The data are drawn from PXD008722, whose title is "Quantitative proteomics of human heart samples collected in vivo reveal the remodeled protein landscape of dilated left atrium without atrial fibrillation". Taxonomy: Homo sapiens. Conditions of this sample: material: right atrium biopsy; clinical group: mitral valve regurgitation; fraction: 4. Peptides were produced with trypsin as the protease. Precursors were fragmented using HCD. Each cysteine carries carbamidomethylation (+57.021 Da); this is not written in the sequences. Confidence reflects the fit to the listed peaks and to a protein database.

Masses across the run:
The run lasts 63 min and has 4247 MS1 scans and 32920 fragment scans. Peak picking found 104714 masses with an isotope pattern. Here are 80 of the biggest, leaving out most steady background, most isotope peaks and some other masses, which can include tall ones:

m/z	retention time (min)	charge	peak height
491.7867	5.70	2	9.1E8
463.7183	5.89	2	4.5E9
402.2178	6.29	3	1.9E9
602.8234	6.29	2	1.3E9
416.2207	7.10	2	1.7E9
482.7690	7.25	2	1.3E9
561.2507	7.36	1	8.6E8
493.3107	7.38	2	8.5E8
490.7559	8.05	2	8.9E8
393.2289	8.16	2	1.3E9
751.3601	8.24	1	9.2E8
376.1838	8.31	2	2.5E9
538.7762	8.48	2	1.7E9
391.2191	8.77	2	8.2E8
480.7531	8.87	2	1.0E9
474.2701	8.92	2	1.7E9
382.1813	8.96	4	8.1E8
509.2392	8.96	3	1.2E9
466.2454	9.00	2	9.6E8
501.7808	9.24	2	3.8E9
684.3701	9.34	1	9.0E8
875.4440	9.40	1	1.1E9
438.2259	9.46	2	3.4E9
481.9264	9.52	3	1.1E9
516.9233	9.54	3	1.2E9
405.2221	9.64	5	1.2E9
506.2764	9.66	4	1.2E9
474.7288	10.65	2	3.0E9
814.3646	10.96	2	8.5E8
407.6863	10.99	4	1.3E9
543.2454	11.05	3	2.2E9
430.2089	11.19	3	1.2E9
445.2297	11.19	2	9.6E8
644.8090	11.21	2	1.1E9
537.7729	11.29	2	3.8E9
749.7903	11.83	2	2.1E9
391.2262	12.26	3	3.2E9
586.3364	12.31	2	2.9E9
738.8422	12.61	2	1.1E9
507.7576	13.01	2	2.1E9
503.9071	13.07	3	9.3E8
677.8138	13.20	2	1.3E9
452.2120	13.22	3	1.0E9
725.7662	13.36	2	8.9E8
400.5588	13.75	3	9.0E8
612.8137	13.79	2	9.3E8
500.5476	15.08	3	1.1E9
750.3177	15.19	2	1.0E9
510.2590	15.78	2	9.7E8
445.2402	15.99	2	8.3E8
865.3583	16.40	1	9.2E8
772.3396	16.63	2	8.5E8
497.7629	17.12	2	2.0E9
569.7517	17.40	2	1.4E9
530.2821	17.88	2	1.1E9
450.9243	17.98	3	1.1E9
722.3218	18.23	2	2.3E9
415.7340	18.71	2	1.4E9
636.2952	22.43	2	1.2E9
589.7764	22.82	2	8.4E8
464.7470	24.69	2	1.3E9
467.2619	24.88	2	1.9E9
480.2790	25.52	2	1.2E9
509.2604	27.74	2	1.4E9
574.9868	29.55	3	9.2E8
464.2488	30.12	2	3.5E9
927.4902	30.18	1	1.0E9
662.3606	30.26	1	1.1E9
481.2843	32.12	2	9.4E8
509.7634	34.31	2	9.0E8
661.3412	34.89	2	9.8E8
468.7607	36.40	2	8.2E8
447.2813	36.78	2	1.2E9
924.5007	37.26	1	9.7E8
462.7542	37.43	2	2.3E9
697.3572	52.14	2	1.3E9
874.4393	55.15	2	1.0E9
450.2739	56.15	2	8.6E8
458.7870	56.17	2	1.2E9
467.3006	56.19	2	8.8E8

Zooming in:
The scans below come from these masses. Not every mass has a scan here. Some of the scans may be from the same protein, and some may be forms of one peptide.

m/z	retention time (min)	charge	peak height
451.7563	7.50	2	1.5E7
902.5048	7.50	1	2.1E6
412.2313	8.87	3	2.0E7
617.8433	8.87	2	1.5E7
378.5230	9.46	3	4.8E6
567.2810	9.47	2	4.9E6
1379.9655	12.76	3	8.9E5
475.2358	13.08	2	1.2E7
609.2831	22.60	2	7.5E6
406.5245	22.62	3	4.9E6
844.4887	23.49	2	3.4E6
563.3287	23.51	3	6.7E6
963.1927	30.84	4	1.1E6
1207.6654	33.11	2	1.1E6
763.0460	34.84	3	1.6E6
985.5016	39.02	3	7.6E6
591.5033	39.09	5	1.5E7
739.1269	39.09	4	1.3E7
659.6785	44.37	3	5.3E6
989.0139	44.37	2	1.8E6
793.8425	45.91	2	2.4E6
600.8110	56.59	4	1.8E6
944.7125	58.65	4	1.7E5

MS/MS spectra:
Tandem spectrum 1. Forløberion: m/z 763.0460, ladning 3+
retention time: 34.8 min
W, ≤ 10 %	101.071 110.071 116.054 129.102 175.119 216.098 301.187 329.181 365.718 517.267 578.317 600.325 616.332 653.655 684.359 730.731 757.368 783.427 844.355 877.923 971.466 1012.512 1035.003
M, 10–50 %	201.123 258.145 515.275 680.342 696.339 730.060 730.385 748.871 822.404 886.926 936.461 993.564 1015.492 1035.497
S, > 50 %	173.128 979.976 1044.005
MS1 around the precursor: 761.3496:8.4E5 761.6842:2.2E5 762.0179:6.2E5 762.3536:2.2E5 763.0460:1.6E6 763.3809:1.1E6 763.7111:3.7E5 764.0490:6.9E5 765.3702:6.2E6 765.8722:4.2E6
Peak labels:
| m/z | ion |
|---|---|
| 101.07 | Q immonium |
| 110.07 | H immonium |
| 173.13 | a(2) |
| 175.12 | y(1) |
| 201.12 | b(2) |
| 216.10 | internal GAS |
| 258.15 | b(3) |
| 301.19 | a(4) |
| 329.18 | b(4) |
| 365.72 | y(6)(2+) |
| 600.33 | y(11)(2+) |
| 680.34 | y(12)(2+) |
| 696.34 | y(19)(3+) |
| 748.87 | y(13)(2+) |
| 757.37 | precursor-NH3(3+) |
| 822.40 | y(14)(2+) |
| 877.92 | y(15)-H2O(2+) |
| 886.93 | y(15)(2+) |
| 936.46 | y(16)(2+) |
| 971.47 | y(17)-NH3(2+) |
| 979.98 | y(17)(2+) |
| 1012.51 | y(9)-NH3 |
| 1015.49 | y(18)(2+) |
| 1035.00 | y(19)-H2O(2+) |
| 1035.50 | y(19)-NH3(2+) |
| 1044.01 | y(19)(2+) |
Peptide call: SIGASVEFHCAVPSDRGTQLR (99%)

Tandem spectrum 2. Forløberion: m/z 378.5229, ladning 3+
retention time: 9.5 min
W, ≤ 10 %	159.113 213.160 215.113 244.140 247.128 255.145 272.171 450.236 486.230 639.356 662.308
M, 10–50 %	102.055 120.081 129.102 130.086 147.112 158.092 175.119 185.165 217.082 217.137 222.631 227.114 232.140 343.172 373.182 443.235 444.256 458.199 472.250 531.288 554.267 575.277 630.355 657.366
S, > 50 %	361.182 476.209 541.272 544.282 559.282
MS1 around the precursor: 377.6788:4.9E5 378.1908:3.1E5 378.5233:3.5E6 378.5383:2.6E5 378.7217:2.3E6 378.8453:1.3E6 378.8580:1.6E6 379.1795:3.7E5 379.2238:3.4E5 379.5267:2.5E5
Peak labels:
| m/z | ion |
|---|---|
| 102.06 | E immonium |
| 158.09 | y(1)-NH3 |
| 175.12 | y(1) |
| 215.11 | y(2)-NH3 |
| 227.11 | b(2)-NH3 |
| 232.14 | y(2) |
| 244.14 | b(2) |
| 343.17 | y(3)-H2O |
| 361.18 | y(3) |
| 373.18 | b(3) |
| 444.26 | a(4) |
| 458.20 | y(4)-H2O |
| 472.25 | b(4) |
| 476.21 | y(4) |
| 531.29 | a(5) |
| 541.27 | b(5)-H2O |
| 559.28 | b(5) |
| 575.28 | y(5) |
| 662.31 | y(6) |
Peptide call: SREVSVDEGR (99%)

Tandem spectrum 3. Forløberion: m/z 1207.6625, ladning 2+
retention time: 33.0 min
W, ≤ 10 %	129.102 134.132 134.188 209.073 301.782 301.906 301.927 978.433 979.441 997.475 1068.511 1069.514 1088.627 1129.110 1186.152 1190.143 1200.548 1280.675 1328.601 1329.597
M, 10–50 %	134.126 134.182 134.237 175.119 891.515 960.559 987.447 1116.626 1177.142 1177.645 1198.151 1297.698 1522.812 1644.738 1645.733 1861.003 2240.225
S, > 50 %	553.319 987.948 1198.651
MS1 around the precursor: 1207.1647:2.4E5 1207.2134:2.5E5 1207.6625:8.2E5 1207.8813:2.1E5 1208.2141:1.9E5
Peak labels:
| m/z | ion |
|---|---|
| 175.12 | y(1) |
| 553.32 | y(4) |
| 891.52 | b(8) |
| 1088.63 | a(11) |
| 1116.63 | b(11) |
| 1198.15 | precursor-H2O(2+) |
| 1198.65 | precursor-NH3(2+) |
| 1280.68 | y(11)-NH3 |
| 1297.70 | y(11) |
| 1522.81 | y(14) |
| 1861.00 | b(18) |
Peptide call: NLVLHSARPGAPPPQPLDLQHR picked at isotope +1 (60%)

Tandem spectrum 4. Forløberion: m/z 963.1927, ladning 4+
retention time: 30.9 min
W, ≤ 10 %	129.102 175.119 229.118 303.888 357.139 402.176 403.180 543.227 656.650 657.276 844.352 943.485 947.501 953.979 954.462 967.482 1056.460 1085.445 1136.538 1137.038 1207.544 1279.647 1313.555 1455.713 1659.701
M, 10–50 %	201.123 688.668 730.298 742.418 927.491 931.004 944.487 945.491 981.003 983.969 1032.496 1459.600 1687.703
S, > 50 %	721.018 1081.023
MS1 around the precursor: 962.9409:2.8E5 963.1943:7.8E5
Peak labels:
| m/z | ion |
|---|---|
| 175.12 | y(1) |
| 201.12 | a(2) |
| 229.12 | b(2) |
| 657.28 | b(13)(2+) |
| 688.67 | y(21)(3+) |
| 721.02 | y(22)(3+) |
| 742.42 | y(7) |
| 844.35 | b(17)(2+) |
| 983.97 | y(20)(2+) |
| 1032.50 | y(21)(2+) |
| 1056.46 | b(10) |
| 1081.02 | y(22)(2+) |
| 1136.54 | y(23)-H2O(2+) |
| 1137.04 | y(23)-NH3(2+) |
| 1279.65 | y(13) |
| 1313.56 | b(13) |
| 1659.70 | a(17) |
| 1687.70 | b(17) |
Peptide call: VEPTDRDGGEAGESSAEPPPSDMGTVGGQASHPQTLGAR picked at isotope +2 (60%)

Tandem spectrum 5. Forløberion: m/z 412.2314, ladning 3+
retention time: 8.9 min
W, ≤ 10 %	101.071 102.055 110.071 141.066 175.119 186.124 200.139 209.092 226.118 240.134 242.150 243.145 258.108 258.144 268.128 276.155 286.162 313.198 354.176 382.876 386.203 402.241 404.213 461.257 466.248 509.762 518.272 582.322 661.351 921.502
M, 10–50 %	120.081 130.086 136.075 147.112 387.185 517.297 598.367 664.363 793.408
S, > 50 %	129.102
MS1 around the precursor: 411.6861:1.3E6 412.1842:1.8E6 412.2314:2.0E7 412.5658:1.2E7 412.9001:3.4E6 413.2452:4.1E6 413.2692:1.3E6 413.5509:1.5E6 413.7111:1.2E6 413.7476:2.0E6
Peak labels:
| m/z | ion |
|---|---|
| 101.07 | Q immonium |
| 102.06 | E immonium |
| 120.08 | F immonium |
| 129.10 | y(1)-H2O |
| 130.09 | y(1)-NH3 |
| 147.11 | y(1) |
| 200.14 | b(2) |
| 242.15 | internal LQ |
| 243.15 | internal KN |
| 258.11 | internal QE |
| 258.14 | y(2)-H2O |
| 276.16 | y(2) |
| 286.16 | b(5)(2+) |
| 386.20 | y(3)-H2O |
| 387.19 | y(3)-NH3 |
| 404.21 | y(3) |
| 461.26 | y(7)(2+) |
| 509.76 | y(8)-NH3(2+) |
| 517.30 | y(4) |
| 518.27 | y(8)(2+) |
| 582.32 | y(9)(2+) |
| 664.36 | y(5) |
| 793.41 | y(6) |
| 921.50 | y(7) |
Peptide call: AKNKEFLQEK (99%)

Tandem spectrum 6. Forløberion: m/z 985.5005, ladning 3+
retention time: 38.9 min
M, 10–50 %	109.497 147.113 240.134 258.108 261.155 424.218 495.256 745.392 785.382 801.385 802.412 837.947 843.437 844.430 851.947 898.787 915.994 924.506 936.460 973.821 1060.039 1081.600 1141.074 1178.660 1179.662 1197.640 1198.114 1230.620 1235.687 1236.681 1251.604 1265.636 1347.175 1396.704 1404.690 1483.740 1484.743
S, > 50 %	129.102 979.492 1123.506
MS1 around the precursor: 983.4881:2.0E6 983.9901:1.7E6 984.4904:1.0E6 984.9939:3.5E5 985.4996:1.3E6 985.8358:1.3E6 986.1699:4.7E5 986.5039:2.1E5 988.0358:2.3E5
Peak labels:
| m/z | ion |
|---|---|
| 129.10 | y(1)-H2O |
| 147.11 | y(1) |
| 240.13 | b(2)-H2O |
| 261.16 | y(2) |
| 424.22 | y(3) |
| 495.26 | y(4) |
| 745.39 | b(12)(2+) |
| 801.39 | y(13)(2+) |
| 802.41 | b(13)(2+) |
| 843.44 | b(14)-NH3(2+) |
| 851.95 | b(14)(2+) |
| 915.99 | b(15)(2+) |
| 979.49 | precursor-NH3(3+) |
| 1123.51 | y(9) |
| 1141.07 | y(18)(2+) |
| 1251.60 | y(10) |
| 1265.64 | b(21)(2+) |
| 1347.18 | b(22)(2+) |
| 1404.69 | y(23)-NH3(2+) |
Peptide call: KETSNLYKLQFHNVKPECLEAYNK picked at isotope +1 (90%)

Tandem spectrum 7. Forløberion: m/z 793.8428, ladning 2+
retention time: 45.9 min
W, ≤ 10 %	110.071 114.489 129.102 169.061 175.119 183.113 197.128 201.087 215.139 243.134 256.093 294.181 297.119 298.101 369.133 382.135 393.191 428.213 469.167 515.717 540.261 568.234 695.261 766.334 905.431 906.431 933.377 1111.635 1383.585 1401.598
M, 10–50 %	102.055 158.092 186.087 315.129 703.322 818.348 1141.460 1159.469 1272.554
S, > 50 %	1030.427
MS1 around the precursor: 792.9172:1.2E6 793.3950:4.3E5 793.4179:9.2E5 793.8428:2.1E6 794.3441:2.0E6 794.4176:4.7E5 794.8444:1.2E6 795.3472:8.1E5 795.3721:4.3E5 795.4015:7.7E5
Peak labels:
| m/z | ion |
|---|---|
| 102.06 | E immonium |
| 158.09 | a(2) |
| 169.06 | b(2)-NH3 |
| 175.12 | y(1) |
| 186.09 | b(2) |
| 201.09 | internal AE |
| 215.14 | internal EI-CO |
| 243.13 | internal EI |
| 297.12 | b(3)-H2O |
| 298.10 | b(3)-NH3 |
| 315.13 | b(3) |
| 393.19 | y(3) |
| 428.21 | b(4) |
| 515.72 | y(8)(2+) |
| 540.26 | y(4) |
| 703.32 | y(5) |
| 818.35 | y(6) |
| 933.38 | y(7) |
| 1030.43 | y(8) |
| 1141.46 | y(9)-H2O |
| 1159.47 | y(9) |
| 1272.55 | y(10) |
| 1383.59 | y(11)-H2O |
| 1401.60 | y(11) |
Peptide call: NAEIEPDDYFMSR (99%)

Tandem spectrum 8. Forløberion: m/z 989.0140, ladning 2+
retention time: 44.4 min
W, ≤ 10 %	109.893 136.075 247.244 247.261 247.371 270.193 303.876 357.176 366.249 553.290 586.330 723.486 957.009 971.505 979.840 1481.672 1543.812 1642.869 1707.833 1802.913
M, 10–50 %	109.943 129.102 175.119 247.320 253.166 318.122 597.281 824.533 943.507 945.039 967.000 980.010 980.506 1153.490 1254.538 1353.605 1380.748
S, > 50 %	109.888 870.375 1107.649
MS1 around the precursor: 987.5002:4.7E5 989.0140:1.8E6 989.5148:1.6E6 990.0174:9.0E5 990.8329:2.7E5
Peak labels:
| m/z | ion |
|---|---|
| 136.08 | Y immonium |
| 175.12 | y(1) |
| 253.17 | b(2)-NH3 |
| 270.19 | b(2) |
| 318.12 | y(2)-NH3 |
| 366.25 | b(3)-NH3 |
| 597.28 | y(4) |
| 723.49 | b(6) |
| 824.53 | b(7) |
| 870.38 | y(7) |
| 980.01 | precursor-H2O(2+) |
| 980.51 | precursor-NH3(2+) |
| 1107.65 | b(10) |
| 1153.49 | y(10) |
| 1254.54 | y(11) |
| 1353.61 | y(12) |
| 1380.75 | b(13) |
| 1481.67 | y(13) |
| 1543.81 | b(14) |
| 1642.87 | b(15) |
| 1707.83 | y(15) |
| 1802.91 | b(16) |
Peptide call: LRLLQVTPADSGEYVCR (99%)

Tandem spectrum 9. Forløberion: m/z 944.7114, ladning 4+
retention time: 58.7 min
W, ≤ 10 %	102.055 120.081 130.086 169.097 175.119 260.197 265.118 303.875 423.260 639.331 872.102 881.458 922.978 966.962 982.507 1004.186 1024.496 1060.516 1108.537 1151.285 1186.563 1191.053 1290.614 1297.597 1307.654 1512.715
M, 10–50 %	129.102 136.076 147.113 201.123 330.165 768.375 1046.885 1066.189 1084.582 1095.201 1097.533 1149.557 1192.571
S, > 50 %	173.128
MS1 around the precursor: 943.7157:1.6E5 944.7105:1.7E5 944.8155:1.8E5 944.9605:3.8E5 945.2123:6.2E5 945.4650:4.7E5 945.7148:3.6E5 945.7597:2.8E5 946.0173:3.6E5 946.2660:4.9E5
Peak labels:
| m/z | ion |
|---|---|
| 102.06 | E immonium |
| 120.08 | F immonium |
| 129.10 | y(1)-H2O |
| 130.09 | y(1)-NH3 |
| 136.08 | Y immonium |
| 147.11 | y(1) |
| 173.13 | a(2) |
| 201.12 | b(2) |
| 260.20 | y(2) |
| 330.17 | b(3) |
| 423.26 | y(3) |
| 639.33 | y(5) |
| 768.38 | y(6) |
| 872.10 | y(23)(3+) |
| 881.46 | y(7) |
| 982.51 | y(8) |
| 1066.19 | y(28)(3+) |
| 1095.20 | y(29)(3+) |
| 1097.53 | y(9) |
| 1149.56 | y(30)(3+) |
| 1192.57 | y(31)(3+) |
| 1290.61 | b(23)(2+) |
| 1307.65 | y(23)(2+) |
Peptide call: SIEYSPQLEDAGSREFREVSEAVVDTLESEYLK (90%)

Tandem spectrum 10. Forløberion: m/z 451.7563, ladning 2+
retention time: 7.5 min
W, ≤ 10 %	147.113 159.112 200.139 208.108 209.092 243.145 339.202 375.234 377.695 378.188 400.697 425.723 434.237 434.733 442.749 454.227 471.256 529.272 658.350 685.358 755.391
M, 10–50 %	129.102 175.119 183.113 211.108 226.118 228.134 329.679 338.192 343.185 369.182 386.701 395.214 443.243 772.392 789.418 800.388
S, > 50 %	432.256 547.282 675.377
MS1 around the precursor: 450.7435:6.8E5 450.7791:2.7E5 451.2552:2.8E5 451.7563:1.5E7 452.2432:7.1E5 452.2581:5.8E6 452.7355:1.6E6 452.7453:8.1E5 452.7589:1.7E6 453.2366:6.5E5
Peak labels:
| m/z | ion |
|---|---|
| 175.12 | y(1) |
| 200.14 | a(2) |
| 211.11 | b(2)-NH3 |
| 228.13 | b(2) |
| 243.15 | internal NK |
| 329.68 | y(6)-NH3(2+) |
| 338.19 | y(6)(2+) |
| 339.20 | b(3)-NH3 |
| 375.23 | y(3) |
| 386.70 | y(7)-NH3(2+) |
| 395.21 | y(7)(2+) |
| 432.26 | y(4) |
| 442.75 | precursor-H2O(2+) |
| 443.24 | precursor-NH3(2+) |
| 454.23 | b(4)-NH3 |
| 471.26 | b(4) |
| 529.27 | y(5)-H2O |
| 547.28 | y(5) |
| 658.35 | y(6)-NH3 |
| 675.38 | y(6) |
| 772.39 | y(7)-NH3 |
| 789.42 | y(7) |
Peptide call: LNKDGSLR (99%)

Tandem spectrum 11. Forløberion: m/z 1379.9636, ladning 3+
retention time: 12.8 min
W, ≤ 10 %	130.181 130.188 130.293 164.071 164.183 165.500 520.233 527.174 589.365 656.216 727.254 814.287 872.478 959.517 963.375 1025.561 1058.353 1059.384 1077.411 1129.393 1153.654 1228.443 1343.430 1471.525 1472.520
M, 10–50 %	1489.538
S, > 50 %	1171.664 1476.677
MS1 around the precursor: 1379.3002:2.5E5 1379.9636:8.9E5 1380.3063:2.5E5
Peak labels: -
Peptide call: no confident match

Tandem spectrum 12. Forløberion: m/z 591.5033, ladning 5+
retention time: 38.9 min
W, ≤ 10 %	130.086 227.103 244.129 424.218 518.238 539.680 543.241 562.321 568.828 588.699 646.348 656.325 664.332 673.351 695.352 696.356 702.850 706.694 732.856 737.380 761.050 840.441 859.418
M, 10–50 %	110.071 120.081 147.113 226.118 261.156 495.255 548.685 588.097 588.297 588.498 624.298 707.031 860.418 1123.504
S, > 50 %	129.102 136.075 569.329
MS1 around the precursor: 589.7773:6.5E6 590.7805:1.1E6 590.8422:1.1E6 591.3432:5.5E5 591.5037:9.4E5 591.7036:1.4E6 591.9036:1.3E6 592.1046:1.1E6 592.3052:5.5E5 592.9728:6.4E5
Peak labels:
| m/z | ion |
|---|---|
| 110.07 | H immonium |
| 120.08 | F immonium |
| 129.10 | y(1)-H2O |
| 130.09 | y(1)-NH3 |
| 136.08 | Y immonium |
| 147.11 | y(1) |
| 227.10 | internal PE |
| 244.13 | y(2)-NH3 |
| 261.16 | y(2) |
| 424.22 | y(3) |
| 495.26 | y(4) |
| 543.24 | b(5)-NH3 |
| 588.10 | precursor-NH3(5+) |
| 588.30 | precursor-NH3(5+) M+1 |
| 588.50 | precursor-NH3(5+) M+2 |
| 588.70 | precursor-NH3(5+) M+3 |
| 624.30 | y(5) |
| 656.33 | b(6)-NH3 |
| 673.35 | b(6) |
| 706.69 | y(17)(3+) |
| 707.03 | y(17)(3+) M+1 |
| 732.86 | y(12)(2+) |
| 737.38 | y(6) |
| 761.05 | y(18)(3+) |
| 1123.50 | y(9) |
Peptide call: KETSNLYKLQFHNVKPECLEAYNK (90%)

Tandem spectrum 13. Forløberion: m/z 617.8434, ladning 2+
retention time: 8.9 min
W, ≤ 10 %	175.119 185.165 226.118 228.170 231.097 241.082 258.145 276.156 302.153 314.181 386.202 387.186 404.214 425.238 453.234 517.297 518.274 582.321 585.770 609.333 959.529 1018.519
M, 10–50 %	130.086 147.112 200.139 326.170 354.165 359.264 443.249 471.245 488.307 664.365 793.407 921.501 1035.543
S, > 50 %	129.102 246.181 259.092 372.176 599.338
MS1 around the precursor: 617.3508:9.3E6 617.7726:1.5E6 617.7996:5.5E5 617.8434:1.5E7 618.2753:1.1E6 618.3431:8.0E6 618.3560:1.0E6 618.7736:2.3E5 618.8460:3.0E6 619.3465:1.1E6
The same neutral mass as scan 5, in a different charge state and at about the same time. Shared peaks include that scan's y(2), y(3), y(4), y(5), y(6), y(7), y(8)(2+) and y(9)(2+).
Peak labels:
| m/z | ion |
|---|---|
| 129.10 | y(1)-H2O |
| 130.09 | y(1)-NH3 |
| 147.11 | y(1) |
| 200.14 | b(2) |
| 258.15 | y(2)-H2O |
| 276.16 | y(2) |
| 314.18 | b(3) |
| 386.20 | y(3)-H2O |
| 387.19 | y(3)-NH3 |
| 404.21 | y(3) |
| 517.30 | y(4) |
| 518.27 | y(8)(2+) |
| 582.32 | y(9)(2+) |
| 609.33 | precursor-NH3(2+) |
| 664.37 | y(5) |
| 793.41 | y(6) |
| 921.50 | y(7) |
| 959.53 | b(8) |
| 1018.52 | y(8)-NH3 |
| 1035.54 | y(8) |
Peptide call: AKNKEFLQEK (99%)

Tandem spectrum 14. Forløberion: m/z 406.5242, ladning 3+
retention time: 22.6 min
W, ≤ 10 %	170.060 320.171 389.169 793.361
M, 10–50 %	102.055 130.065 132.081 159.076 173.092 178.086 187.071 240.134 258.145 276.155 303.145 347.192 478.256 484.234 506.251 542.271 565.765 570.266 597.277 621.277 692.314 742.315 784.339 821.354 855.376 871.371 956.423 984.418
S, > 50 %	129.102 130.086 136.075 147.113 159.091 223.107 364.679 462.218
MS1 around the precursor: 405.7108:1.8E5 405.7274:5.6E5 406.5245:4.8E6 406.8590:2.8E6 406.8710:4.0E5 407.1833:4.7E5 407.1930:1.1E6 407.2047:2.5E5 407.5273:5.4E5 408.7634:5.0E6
Peak labels:
| m/z | ion |
|---|---|
| 102.06 | E immonium |
| 129.10 | y(1)-H2O |
| 130.09 | y(1)-NH3 |
| 136.08 | Y immonium |
| 147.11 | y(1) |
| 159.08 | internal DA-CO |
| 159.09 | W immonium |
| 187.07 | internal DA |
| 223.11 | a(2) |
| 258.15 | y(2)-H2O |
| 276.16 | y(2) |
| 320.17 | internal YR |
| 347.19 | y(3) |
| 462.22 | y(4) |
| 484.23 | y(7)(2+) |
| 506.25 | internal RYW |
| 542.27 | a(4) |
| 565.77 | y(8)(2+) |
| 570.27 | b(4) |
| 621.28 | internal RYWD |
| 871.37 | b(6) |
Peptide call: SYRYWDAEK (99%)

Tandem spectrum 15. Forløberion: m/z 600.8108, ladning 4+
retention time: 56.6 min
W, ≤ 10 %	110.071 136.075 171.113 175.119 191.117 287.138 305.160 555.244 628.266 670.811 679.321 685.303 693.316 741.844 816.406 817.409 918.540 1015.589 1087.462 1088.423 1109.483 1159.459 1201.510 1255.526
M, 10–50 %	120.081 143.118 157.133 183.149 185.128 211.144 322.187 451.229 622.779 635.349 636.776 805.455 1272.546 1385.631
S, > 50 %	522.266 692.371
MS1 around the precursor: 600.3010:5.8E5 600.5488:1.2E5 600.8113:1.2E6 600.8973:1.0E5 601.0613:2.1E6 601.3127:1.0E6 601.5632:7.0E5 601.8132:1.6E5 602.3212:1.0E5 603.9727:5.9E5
Peak labels:
| m/z | ion |
|---|---|
| 110.07 | H immonium |
| 120.08 | F immonium |
| 136.08 | Y immonium |
| 143.12 | internal LG-CO |
| 157.13 | a(2) |
| 171.11 | internal LG |
| 175.12 | y(1) |
| 183.15 | internal LP-CO |
| 185.13 | b(2) |
| 211.14 | internal LP |
| 305.16 | y(2)-NH3 |
| 322.19 | y(2) |
| 451.23 | y(3) |
| 522.27 | y(4) |
| 555.24 | b(10)(2+) |
| 628.27 | b(11)-NH3(2+) |
| 635.35 | y(5) |
| 636.78 | b(11)(2+) |
| 692.37 | y(6) |
| 693.32 | b(12)(2+) |
| 741.84 | b(13)(2+) |
| 805.46 | y(7) |
| 918.54 | y(8) |
| 1015.59 | y(9) |
| 1109.48 | b(10) |
| 1255.53 | b(11)-NH3 |
| 1272.55 | b(11) |
| 1385.63 | b(12) |
Peptide call: IANDN[Deamidated]SLNHEYLPILGLAEFR (35%); or IAN[Deamidated]DNSLNHEYLPILGLAEFR (30%); or IANDNSLN[Deamidated]HEYLPILGLAEFR (30%)

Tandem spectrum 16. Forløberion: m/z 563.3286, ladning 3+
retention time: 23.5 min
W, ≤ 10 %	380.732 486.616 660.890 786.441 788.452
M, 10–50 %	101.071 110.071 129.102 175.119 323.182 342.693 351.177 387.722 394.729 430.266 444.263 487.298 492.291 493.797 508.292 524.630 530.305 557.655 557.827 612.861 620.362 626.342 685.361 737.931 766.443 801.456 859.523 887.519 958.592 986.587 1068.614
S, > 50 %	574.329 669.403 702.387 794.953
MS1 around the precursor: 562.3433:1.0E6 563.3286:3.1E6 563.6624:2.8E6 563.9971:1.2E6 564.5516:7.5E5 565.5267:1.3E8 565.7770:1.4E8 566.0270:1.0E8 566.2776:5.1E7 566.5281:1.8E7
Peak labels:
| m/z | ion |
|---|---|
| 101.07 | Q immonium |
| 110.07 | H immonium |
| 129.10 | a(2) |
| 175.12 | y(1) |
| 323.18 | a(4) |
| 342.69 | y(7)-H2O(2+) |
| 351.18 | b(4) |
| 387.72 | b(8)(2+) |
| 444.26 | b(9)(2+) |
| 487.30 | y(5) |
| 492.29 | y(14)(3+) |
| 493.80 | b(10)(2+) |
| 530.31 | y(16)(3+) |
| 557.66 | precursor-NH3(3+) |
| 557.83 | b(11)(2+) |
| 574.33 | y(6) |
| 612.86 | y(12)(2+) |
| 620.36 | b(6) |
| 660.89 | y(13)-NH3(2+) |
| 669.40 | y(13)(2+) |
| 685.36 | y(7)-NH3 |
| 702.39 | y(7) |
| 737.93 | y(14)(2+) |
| 766.44 | y(15)(2+) |
| 786.44 | y(16)-NH3(2+) |
| 794.95 | y(16)(2+) |
| 801.46 | y(8) |
| 859.52 | a(9) |
| 887.52 | b(9) |
| 958.59 | a(10) |
| 986.59 | b(10) |
| 1068.61 | y(11) |
Peptide call: VGGHLRPGIVQSGGVVR (99%)

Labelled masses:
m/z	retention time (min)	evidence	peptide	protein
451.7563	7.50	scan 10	LNKDGSLR	HSPG2
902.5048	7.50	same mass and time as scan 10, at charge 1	LNKDGSLR	HSPG2
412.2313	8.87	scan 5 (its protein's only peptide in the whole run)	AKNKEFLQEK	OXSR1 (rests on one peptide)
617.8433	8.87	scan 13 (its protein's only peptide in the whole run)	AKNKEFLQEK	OXSR1 (rests on one peptide)
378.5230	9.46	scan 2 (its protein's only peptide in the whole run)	SREVSVDEGR	RRAD (rests on one peptide)
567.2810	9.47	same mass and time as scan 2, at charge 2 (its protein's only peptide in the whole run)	SREVSVDEGR	RRAD (rests on one peptide)
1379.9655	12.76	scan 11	unknown	-
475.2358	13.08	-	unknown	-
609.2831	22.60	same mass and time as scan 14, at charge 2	SYRYWDAEK	GOT1
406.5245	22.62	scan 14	SYRYWDAEK	GOT1
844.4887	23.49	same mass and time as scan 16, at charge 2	VGGHLRPGIVQSGGVVR	HSPG2
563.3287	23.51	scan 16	VGGHLRPGIVQSGGVVR	HSPG2
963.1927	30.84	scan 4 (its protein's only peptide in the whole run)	VEPTDRDGGEAGESSAEPPPSDMGTVGGQASHPQTLGAR picked at isotope +2 (uncertain)	WNK2, if the peptide is right (rests on one peptide)
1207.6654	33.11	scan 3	NLVLHSARPGAPPPQPLDLQHR picked at isotope +1 (uncertain)	HSPG2, if the peptide is right
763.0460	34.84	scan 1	SIGASVEFHCAVPSDRGTQLR	HSPG2
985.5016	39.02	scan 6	KETSNLYKLQFHNVKPECLEAYNK picked at isotope +1	NIPSNAP2
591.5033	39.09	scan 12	KETSNLYKLQFHNVKPECLEAYNK	NIPSNAP2
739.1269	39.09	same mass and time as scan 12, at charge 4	KETSNLYKLQFHNVKPECLEAYNK	NIPSNAP2
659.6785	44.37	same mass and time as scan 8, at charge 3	LRLLQVTPADSGEYVCR	HSPG2
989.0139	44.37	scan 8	LRLLQVTPADSGEYVCR	HSPG2
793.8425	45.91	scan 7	NAEIEPDDYFMSR	EXOG
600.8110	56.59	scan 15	IANDN[Deamidated]SLNHEYLPILGLAEFR (site uncertain)	GOT1
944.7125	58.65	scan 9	SIEYSPQLEDAGSREFREVSEAVVDTLESEYLK	HSPG2

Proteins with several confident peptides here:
- Scans 1, 8, 9, 10 and 16: 5 peptides of Basement membrane-specific heparan sulfate proteoglycan core protein (HSPG2, P98160). These scans cover residues 93-125, 2488-2504, 3412-3432, 3525-3541 and 4021-4028 of its 4391 residues. Scan 3 may belong here too.
- Scans 14 and 15: 2 peptides of Aspartate aminotransferase, cytoplasmic (GOT1, P17174). These scans cover residues 61-81 and 158-166 of its 413 residues.